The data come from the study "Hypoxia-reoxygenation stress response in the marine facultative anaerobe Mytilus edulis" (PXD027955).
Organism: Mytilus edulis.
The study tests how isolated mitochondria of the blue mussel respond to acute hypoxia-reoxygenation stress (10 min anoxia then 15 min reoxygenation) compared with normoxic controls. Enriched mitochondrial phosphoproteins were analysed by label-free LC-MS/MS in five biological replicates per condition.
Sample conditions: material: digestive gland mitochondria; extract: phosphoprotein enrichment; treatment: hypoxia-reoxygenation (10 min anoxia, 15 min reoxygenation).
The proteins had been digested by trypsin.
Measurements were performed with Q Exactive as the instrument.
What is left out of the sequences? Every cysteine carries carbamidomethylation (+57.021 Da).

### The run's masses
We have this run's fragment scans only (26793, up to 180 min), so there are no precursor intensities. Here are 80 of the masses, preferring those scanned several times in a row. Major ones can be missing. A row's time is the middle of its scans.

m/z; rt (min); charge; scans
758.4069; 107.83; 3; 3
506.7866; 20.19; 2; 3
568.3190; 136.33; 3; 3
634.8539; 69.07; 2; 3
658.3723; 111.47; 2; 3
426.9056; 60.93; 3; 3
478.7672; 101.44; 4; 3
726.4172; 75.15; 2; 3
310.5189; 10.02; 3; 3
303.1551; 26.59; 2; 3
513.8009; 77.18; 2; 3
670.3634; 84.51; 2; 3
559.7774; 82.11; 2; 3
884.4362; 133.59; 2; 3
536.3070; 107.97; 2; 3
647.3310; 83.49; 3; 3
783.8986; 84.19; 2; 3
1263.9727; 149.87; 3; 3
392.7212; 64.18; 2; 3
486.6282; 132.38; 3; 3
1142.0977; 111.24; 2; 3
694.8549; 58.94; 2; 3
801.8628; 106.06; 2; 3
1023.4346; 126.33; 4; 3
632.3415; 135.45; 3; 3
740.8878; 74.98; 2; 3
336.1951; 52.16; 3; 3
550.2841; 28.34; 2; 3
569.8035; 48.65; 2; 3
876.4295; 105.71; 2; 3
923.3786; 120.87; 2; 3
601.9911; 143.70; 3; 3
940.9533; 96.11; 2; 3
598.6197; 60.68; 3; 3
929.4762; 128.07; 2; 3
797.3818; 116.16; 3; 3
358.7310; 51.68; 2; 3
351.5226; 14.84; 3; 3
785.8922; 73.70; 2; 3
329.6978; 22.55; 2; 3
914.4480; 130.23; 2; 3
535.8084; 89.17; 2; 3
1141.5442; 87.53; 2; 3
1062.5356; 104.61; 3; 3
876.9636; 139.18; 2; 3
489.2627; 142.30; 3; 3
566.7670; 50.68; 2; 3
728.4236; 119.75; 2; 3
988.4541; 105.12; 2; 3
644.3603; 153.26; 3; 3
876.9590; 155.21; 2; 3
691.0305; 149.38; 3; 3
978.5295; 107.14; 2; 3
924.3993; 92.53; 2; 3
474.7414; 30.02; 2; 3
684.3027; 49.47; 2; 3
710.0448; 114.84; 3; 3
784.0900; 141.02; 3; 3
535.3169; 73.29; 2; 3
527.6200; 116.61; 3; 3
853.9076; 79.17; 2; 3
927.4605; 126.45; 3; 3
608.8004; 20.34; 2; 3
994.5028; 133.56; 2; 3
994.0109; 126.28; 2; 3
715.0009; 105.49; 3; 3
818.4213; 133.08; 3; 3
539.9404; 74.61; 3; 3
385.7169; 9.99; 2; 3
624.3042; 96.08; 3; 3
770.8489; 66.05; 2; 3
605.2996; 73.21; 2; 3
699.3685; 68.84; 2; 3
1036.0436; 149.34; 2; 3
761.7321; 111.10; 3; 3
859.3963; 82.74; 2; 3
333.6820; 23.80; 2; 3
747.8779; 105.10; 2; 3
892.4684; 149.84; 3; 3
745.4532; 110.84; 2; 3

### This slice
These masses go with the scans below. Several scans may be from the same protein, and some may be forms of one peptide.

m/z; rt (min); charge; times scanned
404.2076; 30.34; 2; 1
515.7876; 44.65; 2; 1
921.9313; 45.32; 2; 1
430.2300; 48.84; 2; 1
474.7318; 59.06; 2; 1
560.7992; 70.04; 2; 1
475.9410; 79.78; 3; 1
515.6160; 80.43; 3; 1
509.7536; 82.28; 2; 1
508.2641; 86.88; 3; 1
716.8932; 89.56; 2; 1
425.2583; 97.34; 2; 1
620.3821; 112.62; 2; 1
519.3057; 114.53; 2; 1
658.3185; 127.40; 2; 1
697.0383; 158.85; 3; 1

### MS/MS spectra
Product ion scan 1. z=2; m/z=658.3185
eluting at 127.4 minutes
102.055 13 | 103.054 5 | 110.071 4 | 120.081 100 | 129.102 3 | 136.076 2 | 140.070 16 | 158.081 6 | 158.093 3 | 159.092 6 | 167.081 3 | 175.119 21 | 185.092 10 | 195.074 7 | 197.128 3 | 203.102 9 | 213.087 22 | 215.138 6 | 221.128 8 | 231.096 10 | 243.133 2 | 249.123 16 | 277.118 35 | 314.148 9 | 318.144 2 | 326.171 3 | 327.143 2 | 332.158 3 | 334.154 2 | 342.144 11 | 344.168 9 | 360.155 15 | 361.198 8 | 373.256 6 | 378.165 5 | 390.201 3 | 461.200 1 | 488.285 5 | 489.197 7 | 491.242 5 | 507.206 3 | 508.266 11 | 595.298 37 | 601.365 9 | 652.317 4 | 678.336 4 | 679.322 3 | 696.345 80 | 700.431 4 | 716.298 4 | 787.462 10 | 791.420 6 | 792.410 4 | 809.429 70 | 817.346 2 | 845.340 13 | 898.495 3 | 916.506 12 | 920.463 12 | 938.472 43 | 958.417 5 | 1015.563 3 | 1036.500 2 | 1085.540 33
Labelled peaks: nothing assigned
ID: none found

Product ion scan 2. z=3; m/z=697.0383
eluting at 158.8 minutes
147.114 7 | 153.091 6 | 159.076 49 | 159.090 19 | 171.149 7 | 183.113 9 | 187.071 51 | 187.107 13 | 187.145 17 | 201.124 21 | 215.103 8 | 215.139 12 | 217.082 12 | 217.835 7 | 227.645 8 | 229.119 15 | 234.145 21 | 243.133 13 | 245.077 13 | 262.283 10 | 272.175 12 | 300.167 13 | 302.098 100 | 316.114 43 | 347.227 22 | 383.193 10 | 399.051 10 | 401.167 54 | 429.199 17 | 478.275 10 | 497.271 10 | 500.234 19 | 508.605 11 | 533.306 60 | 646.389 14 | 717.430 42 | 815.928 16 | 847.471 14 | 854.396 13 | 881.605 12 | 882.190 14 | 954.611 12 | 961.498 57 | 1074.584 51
Labelled peaks: 147.114 y1 +K; 234.145 y2 +S; 347.227 y3 +L; 533.306 y4 +W; 646.389 y5 +I; 717.430 y6 +A; 961.498 y8 +DE; 1074.584 y9 +I; 187.071 b2 +DA; 302.098 b3 +D; 401.167 b4 +V; 500.234 b5 +V; 159.076 a2; 183.113 int(VT-H2O); 187.107 int(DV-CO); 187.145 int(TL-CO); 201.124 int(VT); 215.103 int(DV); 215.139 int(TL); 217.082 int(DE-CO); 229.119 int(ID); 243.133 int(LE); 245.077 int(DE); 316.114 int(DEA); 429.199 int(IDEA); 159.090 immonium W
ID: DADVVTLEGIIDEAIWLSK with an M+2 precursor, secure, 99%

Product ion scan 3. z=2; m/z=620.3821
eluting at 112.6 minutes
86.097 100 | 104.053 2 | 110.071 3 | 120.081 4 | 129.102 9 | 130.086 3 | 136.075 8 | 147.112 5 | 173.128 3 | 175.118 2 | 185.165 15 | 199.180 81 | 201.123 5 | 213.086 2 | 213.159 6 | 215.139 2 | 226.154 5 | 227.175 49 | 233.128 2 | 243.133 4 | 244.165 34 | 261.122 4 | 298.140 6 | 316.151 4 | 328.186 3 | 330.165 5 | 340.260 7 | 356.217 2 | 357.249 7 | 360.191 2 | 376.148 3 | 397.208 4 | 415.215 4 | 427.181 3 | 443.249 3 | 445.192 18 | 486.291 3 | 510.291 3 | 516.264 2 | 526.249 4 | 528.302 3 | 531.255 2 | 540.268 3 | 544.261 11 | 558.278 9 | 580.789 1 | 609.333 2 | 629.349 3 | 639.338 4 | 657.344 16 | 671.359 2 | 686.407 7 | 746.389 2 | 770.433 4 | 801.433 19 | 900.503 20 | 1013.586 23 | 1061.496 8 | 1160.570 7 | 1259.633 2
Labelled peaks: 147.112 y1 +K; 244.165 y2 +P; 357.249 y3 +I; 486.291 y4 +E; 686.407 y6 +SL; 801.433 y7 +D; 900.503 y8 +V; 1013.586 y9 +I; 227.175 b2 +LI; 340.260 b3 +I; 129.102 y1-H2O; 130.086 y1-NH3; 226.154 y2-H2O; 199.180 a2; 173.128 int(SL-CO); 185.165 int(IV-CO); 201.123 int(SL); 213.159 int(IV); 215.139 int(LE-CO); 243.133 int(LE); 298.140 int(DSL-H2O); 316.151 int(DSL); 328.186 int(IVD); 330.165 int(SLE); 356.217 int(LEI); 415.215 int(IVDS); 443.249 int(SLEI); 445.192 int(DSLE); 86.097 immonium L/I
ID: LIIVDSLEIPK, secure, 99%
Likely co-fragmented peptide: ILDPYVVGEEHYTVAR (3+, m/z 620.99): 175.118 y1; 609.333 y5; 746.389 y6; 1061.496 y9; 1160.570 y10; 1259.633 y11

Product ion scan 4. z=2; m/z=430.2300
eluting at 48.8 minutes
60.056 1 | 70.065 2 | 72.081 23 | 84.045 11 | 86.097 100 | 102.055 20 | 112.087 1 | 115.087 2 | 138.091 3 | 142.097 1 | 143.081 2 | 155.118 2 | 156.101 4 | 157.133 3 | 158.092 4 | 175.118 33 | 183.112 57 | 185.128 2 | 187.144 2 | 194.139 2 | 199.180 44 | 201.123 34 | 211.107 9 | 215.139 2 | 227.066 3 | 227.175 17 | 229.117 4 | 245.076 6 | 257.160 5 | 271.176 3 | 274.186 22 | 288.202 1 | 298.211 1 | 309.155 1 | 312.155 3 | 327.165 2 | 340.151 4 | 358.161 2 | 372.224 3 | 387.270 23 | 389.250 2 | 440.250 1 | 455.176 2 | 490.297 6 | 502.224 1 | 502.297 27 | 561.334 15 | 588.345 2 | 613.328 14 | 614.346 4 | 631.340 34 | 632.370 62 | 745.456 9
Labelled peaks: 175.118 y1 +R; 274.186 y2 +V; 387.270 y3 +I; 502.297 y4 +D; 631.340 y5 +E; 229.117 b2 +EV; 358.161 b3 +E; 158.092 y1-NH3; 257.160 y2-NH3; 613.328 y5-H2O; 211.107 b2-H2O; 340.151 b3-H2O; 455.176 b4-H2O; 102.055 a1; 201.123 a2; 227.066 int(ED-H2O); 245.076 int(ED); 72.081 immonium V; 84.045 immonium E-H2O; 86.097 immonium L/I; 112.087 immonium R-NH3
ID: EVEDIVR, secure, 99%
Likely co-fragmented peptide: LLAATTLR (2+, m/z 429.77): 227.175 b2; 288.202 y2; 298.211 b3; 389.250 y3; 490.297 y4; 561.334 y5; 632.370 y6; 745.456 y7

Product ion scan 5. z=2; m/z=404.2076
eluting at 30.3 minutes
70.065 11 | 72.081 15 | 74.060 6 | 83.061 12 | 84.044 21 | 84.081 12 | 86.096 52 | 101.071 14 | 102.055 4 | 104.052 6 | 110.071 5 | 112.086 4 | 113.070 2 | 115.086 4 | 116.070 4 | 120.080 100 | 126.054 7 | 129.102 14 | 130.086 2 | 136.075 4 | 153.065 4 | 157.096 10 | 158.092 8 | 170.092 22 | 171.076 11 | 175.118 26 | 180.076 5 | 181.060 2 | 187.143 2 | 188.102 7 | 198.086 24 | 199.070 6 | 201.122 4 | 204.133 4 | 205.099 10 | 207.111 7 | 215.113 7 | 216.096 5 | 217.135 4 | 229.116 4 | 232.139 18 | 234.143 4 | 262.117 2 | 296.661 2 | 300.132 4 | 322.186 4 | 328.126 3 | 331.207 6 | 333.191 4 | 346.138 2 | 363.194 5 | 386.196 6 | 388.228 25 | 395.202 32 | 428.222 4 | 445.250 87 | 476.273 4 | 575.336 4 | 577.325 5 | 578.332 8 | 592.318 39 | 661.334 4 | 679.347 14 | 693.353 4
Labelled peaks: 175.118 y1 +R; 232.139 y2 +G; 331.207 y3 +V; 388.228 y4 +G; 445.250 y5 +G; 592.318 y6 +F; 296.661 y6^2; 679.347 y7 +S; 216.096 b2 +QS; 158.092 y1-NH3; 215.113 y2-NH3; 428.222 y5-NH3; 661.334 y7-H2O; 198.086 b2-H2O; 199.070 b2-NH3; 346.138 b3-NH3; 101.071 a1; 188.102 a2; 395.202 prec-H2O^2; 129.102 int(GV-CO); 157.096 int(GV); 262.117 int(FGG); 72.081 immonium V; 84.044 immonium Q-NH3; 112.086 immonium R-NH3; 120.080 immonium F
ID: QSFGGVGR, secure, 99%

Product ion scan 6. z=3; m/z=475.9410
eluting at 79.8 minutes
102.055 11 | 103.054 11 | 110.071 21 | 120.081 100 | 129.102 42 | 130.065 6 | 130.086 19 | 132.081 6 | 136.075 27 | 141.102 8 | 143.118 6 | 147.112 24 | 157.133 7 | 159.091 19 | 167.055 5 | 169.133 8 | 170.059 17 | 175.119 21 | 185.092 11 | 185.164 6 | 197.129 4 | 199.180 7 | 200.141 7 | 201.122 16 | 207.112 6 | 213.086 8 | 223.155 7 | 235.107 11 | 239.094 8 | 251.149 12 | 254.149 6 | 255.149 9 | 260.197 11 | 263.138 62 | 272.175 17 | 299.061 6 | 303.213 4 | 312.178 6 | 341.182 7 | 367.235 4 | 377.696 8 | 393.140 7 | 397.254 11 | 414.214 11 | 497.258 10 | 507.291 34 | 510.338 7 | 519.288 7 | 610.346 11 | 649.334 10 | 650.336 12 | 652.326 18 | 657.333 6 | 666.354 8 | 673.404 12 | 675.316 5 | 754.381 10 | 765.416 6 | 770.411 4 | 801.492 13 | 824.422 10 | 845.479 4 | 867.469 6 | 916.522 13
Labelled peaks: 147.112 y1 +K; 260.197 y2 +I; 397.254 y3 +H; 510.338 y4 +I; 673.404 y5 +Y; 801.492 y6 +K; 916.522 y7 +D; 507.291 y8^2 +P; 129.102 y1-H2O; 130.086 y1-NH3; 102.055 a1; 341.182 int(PDK); 414.214 int(YIH); 754.381 int(PDKYIH); 110.071 immonium H; 136.075 immonium Y
ID: EGLIPDKYIHIK, secure, 99%

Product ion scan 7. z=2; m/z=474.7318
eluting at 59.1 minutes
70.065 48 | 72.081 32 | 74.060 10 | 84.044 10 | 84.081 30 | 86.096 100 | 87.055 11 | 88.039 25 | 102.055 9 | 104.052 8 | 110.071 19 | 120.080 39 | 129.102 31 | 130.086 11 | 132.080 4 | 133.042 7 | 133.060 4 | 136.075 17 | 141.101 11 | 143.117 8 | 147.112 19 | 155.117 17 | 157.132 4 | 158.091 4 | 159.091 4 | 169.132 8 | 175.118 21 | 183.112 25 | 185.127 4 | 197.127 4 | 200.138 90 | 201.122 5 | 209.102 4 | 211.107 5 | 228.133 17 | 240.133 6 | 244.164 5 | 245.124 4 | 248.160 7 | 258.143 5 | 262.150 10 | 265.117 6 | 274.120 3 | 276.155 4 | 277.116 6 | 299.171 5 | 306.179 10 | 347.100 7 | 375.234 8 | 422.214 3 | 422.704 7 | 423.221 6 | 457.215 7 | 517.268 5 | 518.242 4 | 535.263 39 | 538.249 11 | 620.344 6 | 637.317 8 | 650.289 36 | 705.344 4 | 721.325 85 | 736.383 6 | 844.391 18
Labelled peaks: 175.118 y1 +R; 262.150 y2 +S; 375.234 y3 +L; 535.263 y4 +C; 650.289 y5 +D; 721.325 y6 +A; 228.133 b2 +NL; 299.171 b3 +A; 158.091 y1-NH3; 245.124 y2-NH3; 518.242 y4-NH3; 211.107 b2-NH3; 87.055 a1; 200.138 a2; 157.132 int(LA-CO); 183.112 int(LS-H2O); 185.127 int(LA); 201.122 int(LS); 274.120 int(CL); 347.100 int(ADC); 86.096 immonium L/I; 88.039 immonium D; 133.042 immonium C(cam)
ID: NLADCLSR, secure, 99%

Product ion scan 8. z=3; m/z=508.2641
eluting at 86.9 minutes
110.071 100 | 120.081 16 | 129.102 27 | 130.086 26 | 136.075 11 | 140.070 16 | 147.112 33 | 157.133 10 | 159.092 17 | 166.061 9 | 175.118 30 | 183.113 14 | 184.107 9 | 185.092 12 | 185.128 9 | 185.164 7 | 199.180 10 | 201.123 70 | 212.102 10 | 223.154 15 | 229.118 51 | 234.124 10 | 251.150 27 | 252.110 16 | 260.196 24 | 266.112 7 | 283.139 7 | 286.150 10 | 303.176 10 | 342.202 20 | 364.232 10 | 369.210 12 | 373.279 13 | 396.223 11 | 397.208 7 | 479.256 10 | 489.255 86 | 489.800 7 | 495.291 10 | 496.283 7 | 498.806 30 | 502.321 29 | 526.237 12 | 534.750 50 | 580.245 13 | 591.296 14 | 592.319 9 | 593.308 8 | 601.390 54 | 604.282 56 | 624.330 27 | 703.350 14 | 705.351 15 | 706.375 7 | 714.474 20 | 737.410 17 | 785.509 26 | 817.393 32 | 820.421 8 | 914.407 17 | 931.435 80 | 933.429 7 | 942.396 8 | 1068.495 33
Labelled peaks: 175.118 y1 +R; 303.176 y2 +Q; 489.255 y3 +W; 604.282 y4 +D; 703.350 y5 +V; 817.393 y6 +N; 931.435 y7 +N; 1068.495 y8 +H; 534.750 y8^2; 591.296 y9^2 +L; 705.351 y11^2 +DI; 229.118 b2 +ID; 342.202 b3 +I; 820.421 b7; 286.150 y2-NH3; 914.407 y7-NH3; 526.237 y8-NH3^2; 201.123 a2; 223.154 int(LH-CO); 251.150 int(LH); 252.110 int(HN); 364.232 int(ILH); 479.256 int(DILH); 110.071 immonium H; 159.092 immonium W
ID: IDILHNNVDWQR, secure, 99%
Likely co-fragmented peptide: QTALVELLK (2+, m/z 507.81): 147.112 y1; 260.196 y2; 373.279 y3; 502.321 y4; 601.390 y5; 714.474 y6; 785.509 y7

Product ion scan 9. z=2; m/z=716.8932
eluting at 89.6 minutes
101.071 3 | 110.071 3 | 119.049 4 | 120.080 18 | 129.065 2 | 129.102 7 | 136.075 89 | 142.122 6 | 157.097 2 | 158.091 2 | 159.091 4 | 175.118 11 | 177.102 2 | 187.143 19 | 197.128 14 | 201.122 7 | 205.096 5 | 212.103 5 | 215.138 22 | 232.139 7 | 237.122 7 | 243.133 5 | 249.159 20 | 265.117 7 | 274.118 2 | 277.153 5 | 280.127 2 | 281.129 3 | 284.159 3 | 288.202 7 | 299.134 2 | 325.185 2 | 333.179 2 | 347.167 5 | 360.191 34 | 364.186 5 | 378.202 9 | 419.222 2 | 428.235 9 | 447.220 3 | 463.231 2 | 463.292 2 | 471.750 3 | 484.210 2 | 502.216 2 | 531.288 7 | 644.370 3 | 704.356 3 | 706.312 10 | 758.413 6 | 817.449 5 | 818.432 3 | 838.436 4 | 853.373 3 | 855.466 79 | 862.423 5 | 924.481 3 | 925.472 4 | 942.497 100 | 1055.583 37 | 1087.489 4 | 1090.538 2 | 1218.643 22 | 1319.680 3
Labelled peaks: 175.118 y1 +R; 288.202 y2 +L; 531.288 y4 +NE; 644.370 y5 +L; 758.413 y6 +N; 855.466 y7 +P; 428.235 y7^2; 942.497 y8 +S; 471.750 y8^2; 1055.583 y9 +I; 1218.643 y10 +Y; 1319.680 y11 +T; 215.138 b2 +LT; 378.202 b3 +Y; 158.091 y1-NH3; 838.436 y7-NH3; 924.481 y8-H2O; 925.472 y8-NH3; 197.128 b2-H2O; 360.191 b3-H2O; 187.143 a2; 201.122 int(IS); 212.103 int(PN); 237.122 int(TY-CO); 243.133 int(EL); 249.159 int(YI-CO); 265.117 int(TY); 277.153 int(YI); 299.134 int(SPN); 325.185 int(PNL); 364.186 int(YIS); 136.075 immonium Y
ID: LTYISPNLNELR, secure, 99%

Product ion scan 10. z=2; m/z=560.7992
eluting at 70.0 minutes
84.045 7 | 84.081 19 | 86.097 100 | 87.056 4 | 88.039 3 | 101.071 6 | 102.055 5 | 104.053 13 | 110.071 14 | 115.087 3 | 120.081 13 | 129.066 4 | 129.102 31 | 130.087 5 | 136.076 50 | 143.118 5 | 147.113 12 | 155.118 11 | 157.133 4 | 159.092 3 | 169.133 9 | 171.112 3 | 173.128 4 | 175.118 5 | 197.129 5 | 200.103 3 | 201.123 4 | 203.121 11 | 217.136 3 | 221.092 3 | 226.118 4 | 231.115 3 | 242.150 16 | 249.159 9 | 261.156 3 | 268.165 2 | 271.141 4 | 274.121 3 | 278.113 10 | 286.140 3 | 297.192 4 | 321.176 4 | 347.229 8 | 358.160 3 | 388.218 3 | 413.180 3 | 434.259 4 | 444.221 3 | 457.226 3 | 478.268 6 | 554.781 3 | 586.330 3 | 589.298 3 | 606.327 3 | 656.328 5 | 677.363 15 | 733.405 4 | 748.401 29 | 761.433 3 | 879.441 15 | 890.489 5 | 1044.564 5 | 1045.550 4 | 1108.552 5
Labelled peaks: 147.113 y1 +K; 347.229 y3 +SL; 478.268 y4 +M; 606.327 y5 +Q; 677.363 y6 +A; 748.401 y7 +A; 879.441 y8 +M; 129.066 b2 +AG; 242.150 b3 +L; 129.102 y1-H2O; 130.087 y1-NH3; 589.298 y5-NH3; 101.071 a2; 143.118 int(GL-CO); 171.112 int(GL); 173.128 int(SL-CO); 200.103 int(AQ); 201.123 int(SL); 271.141 int(AAQ); 274.121 int(MAA); 84.045 immonium Q-NH3; 84.081 immonium K-NH3; 86.097 immonium L/I; 104.053 immonium M
ID: AGLMAAQMSLK, secure, 99%

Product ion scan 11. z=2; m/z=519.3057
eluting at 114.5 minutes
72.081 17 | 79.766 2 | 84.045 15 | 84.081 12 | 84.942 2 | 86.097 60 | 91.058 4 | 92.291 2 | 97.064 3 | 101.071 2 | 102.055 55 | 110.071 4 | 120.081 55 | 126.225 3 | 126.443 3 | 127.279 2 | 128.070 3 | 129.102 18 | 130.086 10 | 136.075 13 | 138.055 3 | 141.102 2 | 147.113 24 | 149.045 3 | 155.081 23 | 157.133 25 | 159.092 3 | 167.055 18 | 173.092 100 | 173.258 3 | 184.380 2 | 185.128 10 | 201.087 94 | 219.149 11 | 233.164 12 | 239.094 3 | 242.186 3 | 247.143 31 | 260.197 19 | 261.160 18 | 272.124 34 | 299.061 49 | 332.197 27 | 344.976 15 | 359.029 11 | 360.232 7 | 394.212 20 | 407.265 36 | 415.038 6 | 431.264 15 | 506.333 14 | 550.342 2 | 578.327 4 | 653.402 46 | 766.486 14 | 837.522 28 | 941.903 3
Labelled peaks: 147.113 y1 +K; 260.197 y2 +L; 407.265 y3 +F; 506.333 y4 +V; 653.402 y5 +F; 766.486 y6 +I; 837.522 y7 +A; 201.087 b2 +AE; 272.124 b3 +A; 129.102 y1-H2O; 130.086 y1-NH3; 242.186 y2-H2O; 173.092 a2; 157.133 int(AI-CO); 185.128 int(AI); 219.149 int(FV-CO); 233.164 int(IF-CO); 247.143 int(FV); 261.160 int(IF); 332.197 int(AIF); 394.212 int(FVF); 431.264 int(AIFV); 72.081 immonium V; 84.045 immonium E-H2O; 84.081 immonium K-NH3; 86.097 immonium L/I; 102.055 immonium E; 120.081 immonium F
ID: AEAIFVFLK, secure, 99%

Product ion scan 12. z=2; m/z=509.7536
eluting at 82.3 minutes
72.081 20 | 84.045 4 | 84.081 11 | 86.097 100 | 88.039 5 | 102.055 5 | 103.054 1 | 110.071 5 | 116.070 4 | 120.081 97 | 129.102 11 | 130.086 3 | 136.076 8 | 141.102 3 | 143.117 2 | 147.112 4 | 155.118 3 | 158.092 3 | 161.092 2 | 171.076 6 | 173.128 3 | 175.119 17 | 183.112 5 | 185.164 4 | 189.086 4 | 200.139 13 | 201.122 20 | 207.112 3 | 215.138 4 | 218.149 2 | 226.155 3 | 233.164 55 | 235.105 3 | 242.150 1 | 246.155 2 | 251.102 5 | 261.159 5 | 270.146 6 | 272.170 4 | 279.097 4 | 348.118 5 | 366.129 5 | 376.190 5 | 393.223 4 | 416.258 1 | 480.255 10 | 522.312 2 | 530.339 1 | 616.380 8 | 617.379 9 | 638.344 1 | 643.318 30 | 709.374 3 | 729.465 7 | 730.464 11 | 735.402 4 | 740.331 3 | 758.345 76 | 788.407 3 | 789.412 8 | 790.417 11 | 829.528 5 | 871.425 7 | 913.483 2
Labelled peaks: 175.119 y1 +R; 246.155 y2 +A; 393.223 y3 +F; 480.255 y4 +S; 643.318 y5 +Y; 758.345 y6 +D; 871.425 y7 +I; 261.159 b2 +FI; 158.092 y1-NH3; 740.331 y6-H2O; 233.164 a2; 207.112 int(SF-CO); 235.105 int(SF); 251.102 int(YS); 279.097 int(DY); 348.118 int(DYS-H2O); 366.129 int(DYS); 86.097 immonium L/I; 88.039 immonium D; 120.081 immonium F; 136.076 immonium Y
ID: FIDYSFAR, secure, 99%

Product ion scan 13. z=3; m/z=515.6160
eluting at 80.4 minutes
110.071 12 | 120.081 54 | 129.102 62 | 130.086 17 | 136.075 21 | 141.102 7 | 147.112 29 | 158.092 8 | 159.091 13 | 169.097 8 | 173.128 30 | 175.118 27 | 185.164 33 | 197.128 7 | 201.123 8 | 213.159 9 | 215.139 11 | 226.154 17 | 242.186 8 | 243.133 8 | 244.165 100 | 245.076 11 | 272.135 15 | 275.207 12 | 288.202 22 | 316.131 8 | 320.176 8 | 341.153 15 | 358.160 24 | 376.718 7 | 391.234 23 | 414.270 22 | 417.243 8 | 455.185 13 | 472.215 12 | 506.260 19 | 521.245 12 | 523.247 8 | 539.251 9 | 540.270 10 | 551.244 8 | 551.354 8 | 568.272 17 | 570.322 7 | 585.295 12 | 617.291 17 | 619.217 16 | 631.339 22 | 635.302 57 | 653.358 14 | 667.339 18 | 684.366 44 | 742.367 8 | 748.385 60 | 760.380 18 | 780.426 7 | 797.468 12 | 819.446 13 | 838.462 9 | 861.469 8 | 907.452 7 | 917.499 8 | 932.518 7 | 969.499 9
Labelled peaks: 147.112 y1 +K; 244.165 y2 +P; 391.234 y3 +F; 506.260 y4 +D; 635.302 y5 +E; 748.385 y6 +I; 861.469 y7 +L; 213.159 b2 +VL; 570.322 b5 +KDN; 684.366 b6 +N; 129.102 y1-H2O; 130.086 y1-NH3; 226.154 y2-H2O; 617.291 y5-H2O; 667.339 b6-NH3; 780.426 b7-NH3; 185.164 a2; 215.139 int(IE-CO); 242.186 int(LK); 243.133 int(IE); 245.076 int(ED); 358.160 int(IED); 472.215 int(KDNN); 120.081 immonium F
ID: VLKDNNLIEDFPK, secure, 99%

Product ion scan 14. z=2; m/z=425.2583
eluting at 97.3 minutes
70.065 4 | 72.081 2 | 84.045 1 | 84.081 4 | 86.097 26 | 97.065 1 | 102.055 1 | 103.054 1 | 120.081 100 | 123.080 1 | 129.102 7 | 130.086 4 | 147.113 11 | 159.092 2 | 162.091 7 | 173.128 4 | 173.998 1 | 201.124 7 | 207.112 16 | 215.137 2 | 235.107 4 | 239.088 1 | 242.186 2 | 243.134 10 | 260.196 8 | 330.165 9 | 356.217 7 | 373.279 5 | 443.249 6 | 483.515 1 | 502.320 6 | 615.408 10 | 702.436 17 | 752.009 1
Labelled peaks: 147.113 y1 +K; 260.196 y2 +L; 373.279 y3 +L; 502.320 y4 +E; 615.408 y5 +L; 702.436 y6 +S; 235.107 b2 +FS; 129.102 y1-H2O; 130.086 y1-NH3; 242.186 y2-H2O; 207.112 a2; 173.128 int(SL-CO); 201.124 int(SL); 215.137 int(LE-CO); 243.134 int(LE); 330.165 int(SLE); 356.217 int(LEL); 443.249 int(SLEL); 84.045 immonium E-H2O; 84.081 immonium K-NH3; 86.097 immonium L/I; 102.055 immonium E; 120.081 immonium F
ID: FSLELLK, secure, 98%

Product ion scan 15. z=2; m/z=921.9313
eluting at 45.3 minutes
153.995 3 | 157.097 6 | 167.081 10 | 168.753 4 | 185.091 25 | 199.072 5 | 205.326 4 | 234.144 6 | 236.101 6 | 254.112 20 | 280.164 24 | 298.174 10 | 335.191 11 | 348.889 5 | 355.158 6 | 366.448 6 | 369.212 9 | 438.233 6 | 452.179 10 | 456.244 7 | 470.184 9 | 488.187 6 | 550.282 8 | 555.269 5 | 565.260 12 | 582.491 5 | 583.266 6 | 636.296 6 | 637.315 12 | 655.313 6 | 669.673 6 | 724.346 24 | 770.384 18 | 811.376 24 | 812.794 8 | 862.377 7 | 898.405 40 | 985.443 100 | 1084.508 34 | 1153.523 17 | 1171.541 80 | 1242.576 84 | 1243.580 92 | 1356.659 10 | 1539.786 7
Labelled peaks: 234.144 y2 +SK; 335.191 y3 +T; 550.282 y5 +SQ; 637.315 y6 +S; 724.346 y7 +S; 811.376 y8 +S; 898.405 y9 +S; 985.443 y10 +S; 1084.508 y11 +V; 1171.541 y12 +S; 1242.576 y13 +A; 770.384 y16^2 +PSI; 1153.523 y12-H2O; 199.072 b2-H2O; 470.184 b5-H2O; 583.266 b6-H2O; 157.097 int(SP-CO); 167.081 int(SP-H2O); 185.091 int(SP); 280.164 int(PSI-H2O); 298.174 int(PSI); 369.212 int(PSIA); 456.244 int(PSIAS); 1243.580 y13+i
ID: ESSPSIASVSSSSSSQTSK, secure, 99%

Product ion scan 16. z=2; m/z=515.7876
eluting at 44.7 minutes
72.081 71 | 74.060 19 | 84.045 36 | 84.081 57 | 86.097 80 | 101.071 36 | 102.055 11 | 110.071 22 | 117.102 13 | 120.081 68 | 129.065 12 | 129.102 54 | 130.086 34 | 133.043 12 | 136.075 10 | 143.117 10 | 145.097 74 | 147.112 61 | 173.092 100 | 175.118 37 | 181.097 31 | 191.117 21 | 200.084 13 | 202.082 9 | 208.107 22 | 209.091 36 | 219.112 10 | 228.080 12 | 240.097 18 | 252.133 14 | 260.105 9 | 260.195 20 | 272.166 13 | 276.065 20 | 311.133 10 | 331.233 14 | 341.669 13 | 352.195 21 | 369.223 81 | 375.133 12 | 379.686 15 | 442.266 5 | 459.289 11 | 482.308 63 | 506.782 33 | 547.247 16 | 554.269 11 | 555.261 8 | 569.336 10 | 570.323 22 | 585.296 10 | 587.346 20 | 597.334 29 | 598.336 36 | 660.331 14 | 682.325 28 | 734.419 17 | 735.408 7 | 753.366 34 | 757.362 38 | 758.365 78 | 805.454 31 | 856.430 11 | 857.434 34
Labelled peaks: 147.112 y1 +K; 260.195 y2 +L; 331.233 y3 +A; 459.289 y4 +Q; 587.346 y5 +Q; 734.419 y6 +F; 805.454 y7 +A; 129.102 y1-H2O; 130.086 y1-NH3; 442.266 y4-NH3; 570.323 y5-NH3; 208.107 b2-H2O; 209.091 b2-NH3; 554.269 b5-H2O; 555.261 b5-NH3; 682.325 b6-H2O; 753.366 b7-H2O; 101.071 a1; 506.782 prec-H2O^2; 84.045 immonium Q-NH3; 84.081 immonium K-NH3; 86.097 immonium L/I; 120.081 immonium F
ID: QPAFQQALK, secure, 99%

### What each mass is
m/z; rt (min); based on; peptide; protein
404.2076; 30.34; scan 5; QSFGGVGR; K16330 (A0A8S3QAM9)
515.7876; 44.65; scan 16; QPAFQQALK; Uncharacterized protein (A0A8S3QH11)
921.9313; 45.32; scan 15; ESSPSIASVSSSSSSQTSK; SRGAP (A0A8S3SLG4)
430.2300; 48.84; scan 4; EVEDIVR; Uncharacterized protein (A0A8S3QH11)
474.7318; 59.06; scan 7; NLADCLSR; K16330 (A0A8S3QAM9)
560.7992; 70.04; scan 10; AGLMAAQMSLK; K16330 (A0A8S3QAM9)
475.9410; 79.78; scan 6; EGLIPDKYIHIK; SRGAP (A0A8S3SLG4)
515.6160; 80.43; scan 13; VLKDNNLIEDFPK; Uncharacterized protein (A0A8S3QH11)
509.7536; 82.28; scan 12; FIDYSFAR; Large ribosomal subunit protein uL4m (A0A8S3VAX0)
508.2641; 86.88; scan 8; IDILHNNVDWQR; Large ribosomal subunit protein uL4m (A0A8S3VAX0)
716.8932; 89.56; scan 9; LTYISPNLNELR; K16330 (A0A8S3QAM9)
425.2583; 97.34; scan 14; FSLELLK; RDH12 (A0A8S3UME8)
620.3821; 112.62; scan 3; LIIVDSLEIPK; Large ribosomal subunit protein uL4m (A0A8S3VAX0)
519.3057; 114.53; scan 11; AEAIFVFLK; Uncharacterized protein (A0A8S3QH11)
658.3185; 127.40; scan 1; unknown; -
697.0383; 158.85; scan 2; DADVVTLEGIIDEAIWLSK with an M+2 precursor; K16330 (A0A8S3QAM9)

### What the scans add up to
- Scans 2, 5, 7, 9 and 10: 5 peptides of K16330 (MEDL_6946, A0A8S3QAM9). These scans cover residues 231-246, 460-471, 489-507 and 596-606 of its 639 residues.
- Scans 3, 8 and 12: 3 peptides of Large ribosomal subunit protein uL4m (MEDL_62930, A0A8S3VAX0). These scans cover residues 102-113, 117-124 and 182-192 of its 285 residues.
- Scans 4, 11, 13 and 16: 4 peptides of Uncharacterized protein (MEDL_9730, A0A8S3QH11). These scans cover residues 22-34, 169-184 and 199-207 of its 286 residues.
- Scans 6 and 15: 2 peptides of SRGAP (MEDL_34433, A0A8S3SLG4). These scans cover residues 364-375 and 421-439 of its 744 residues.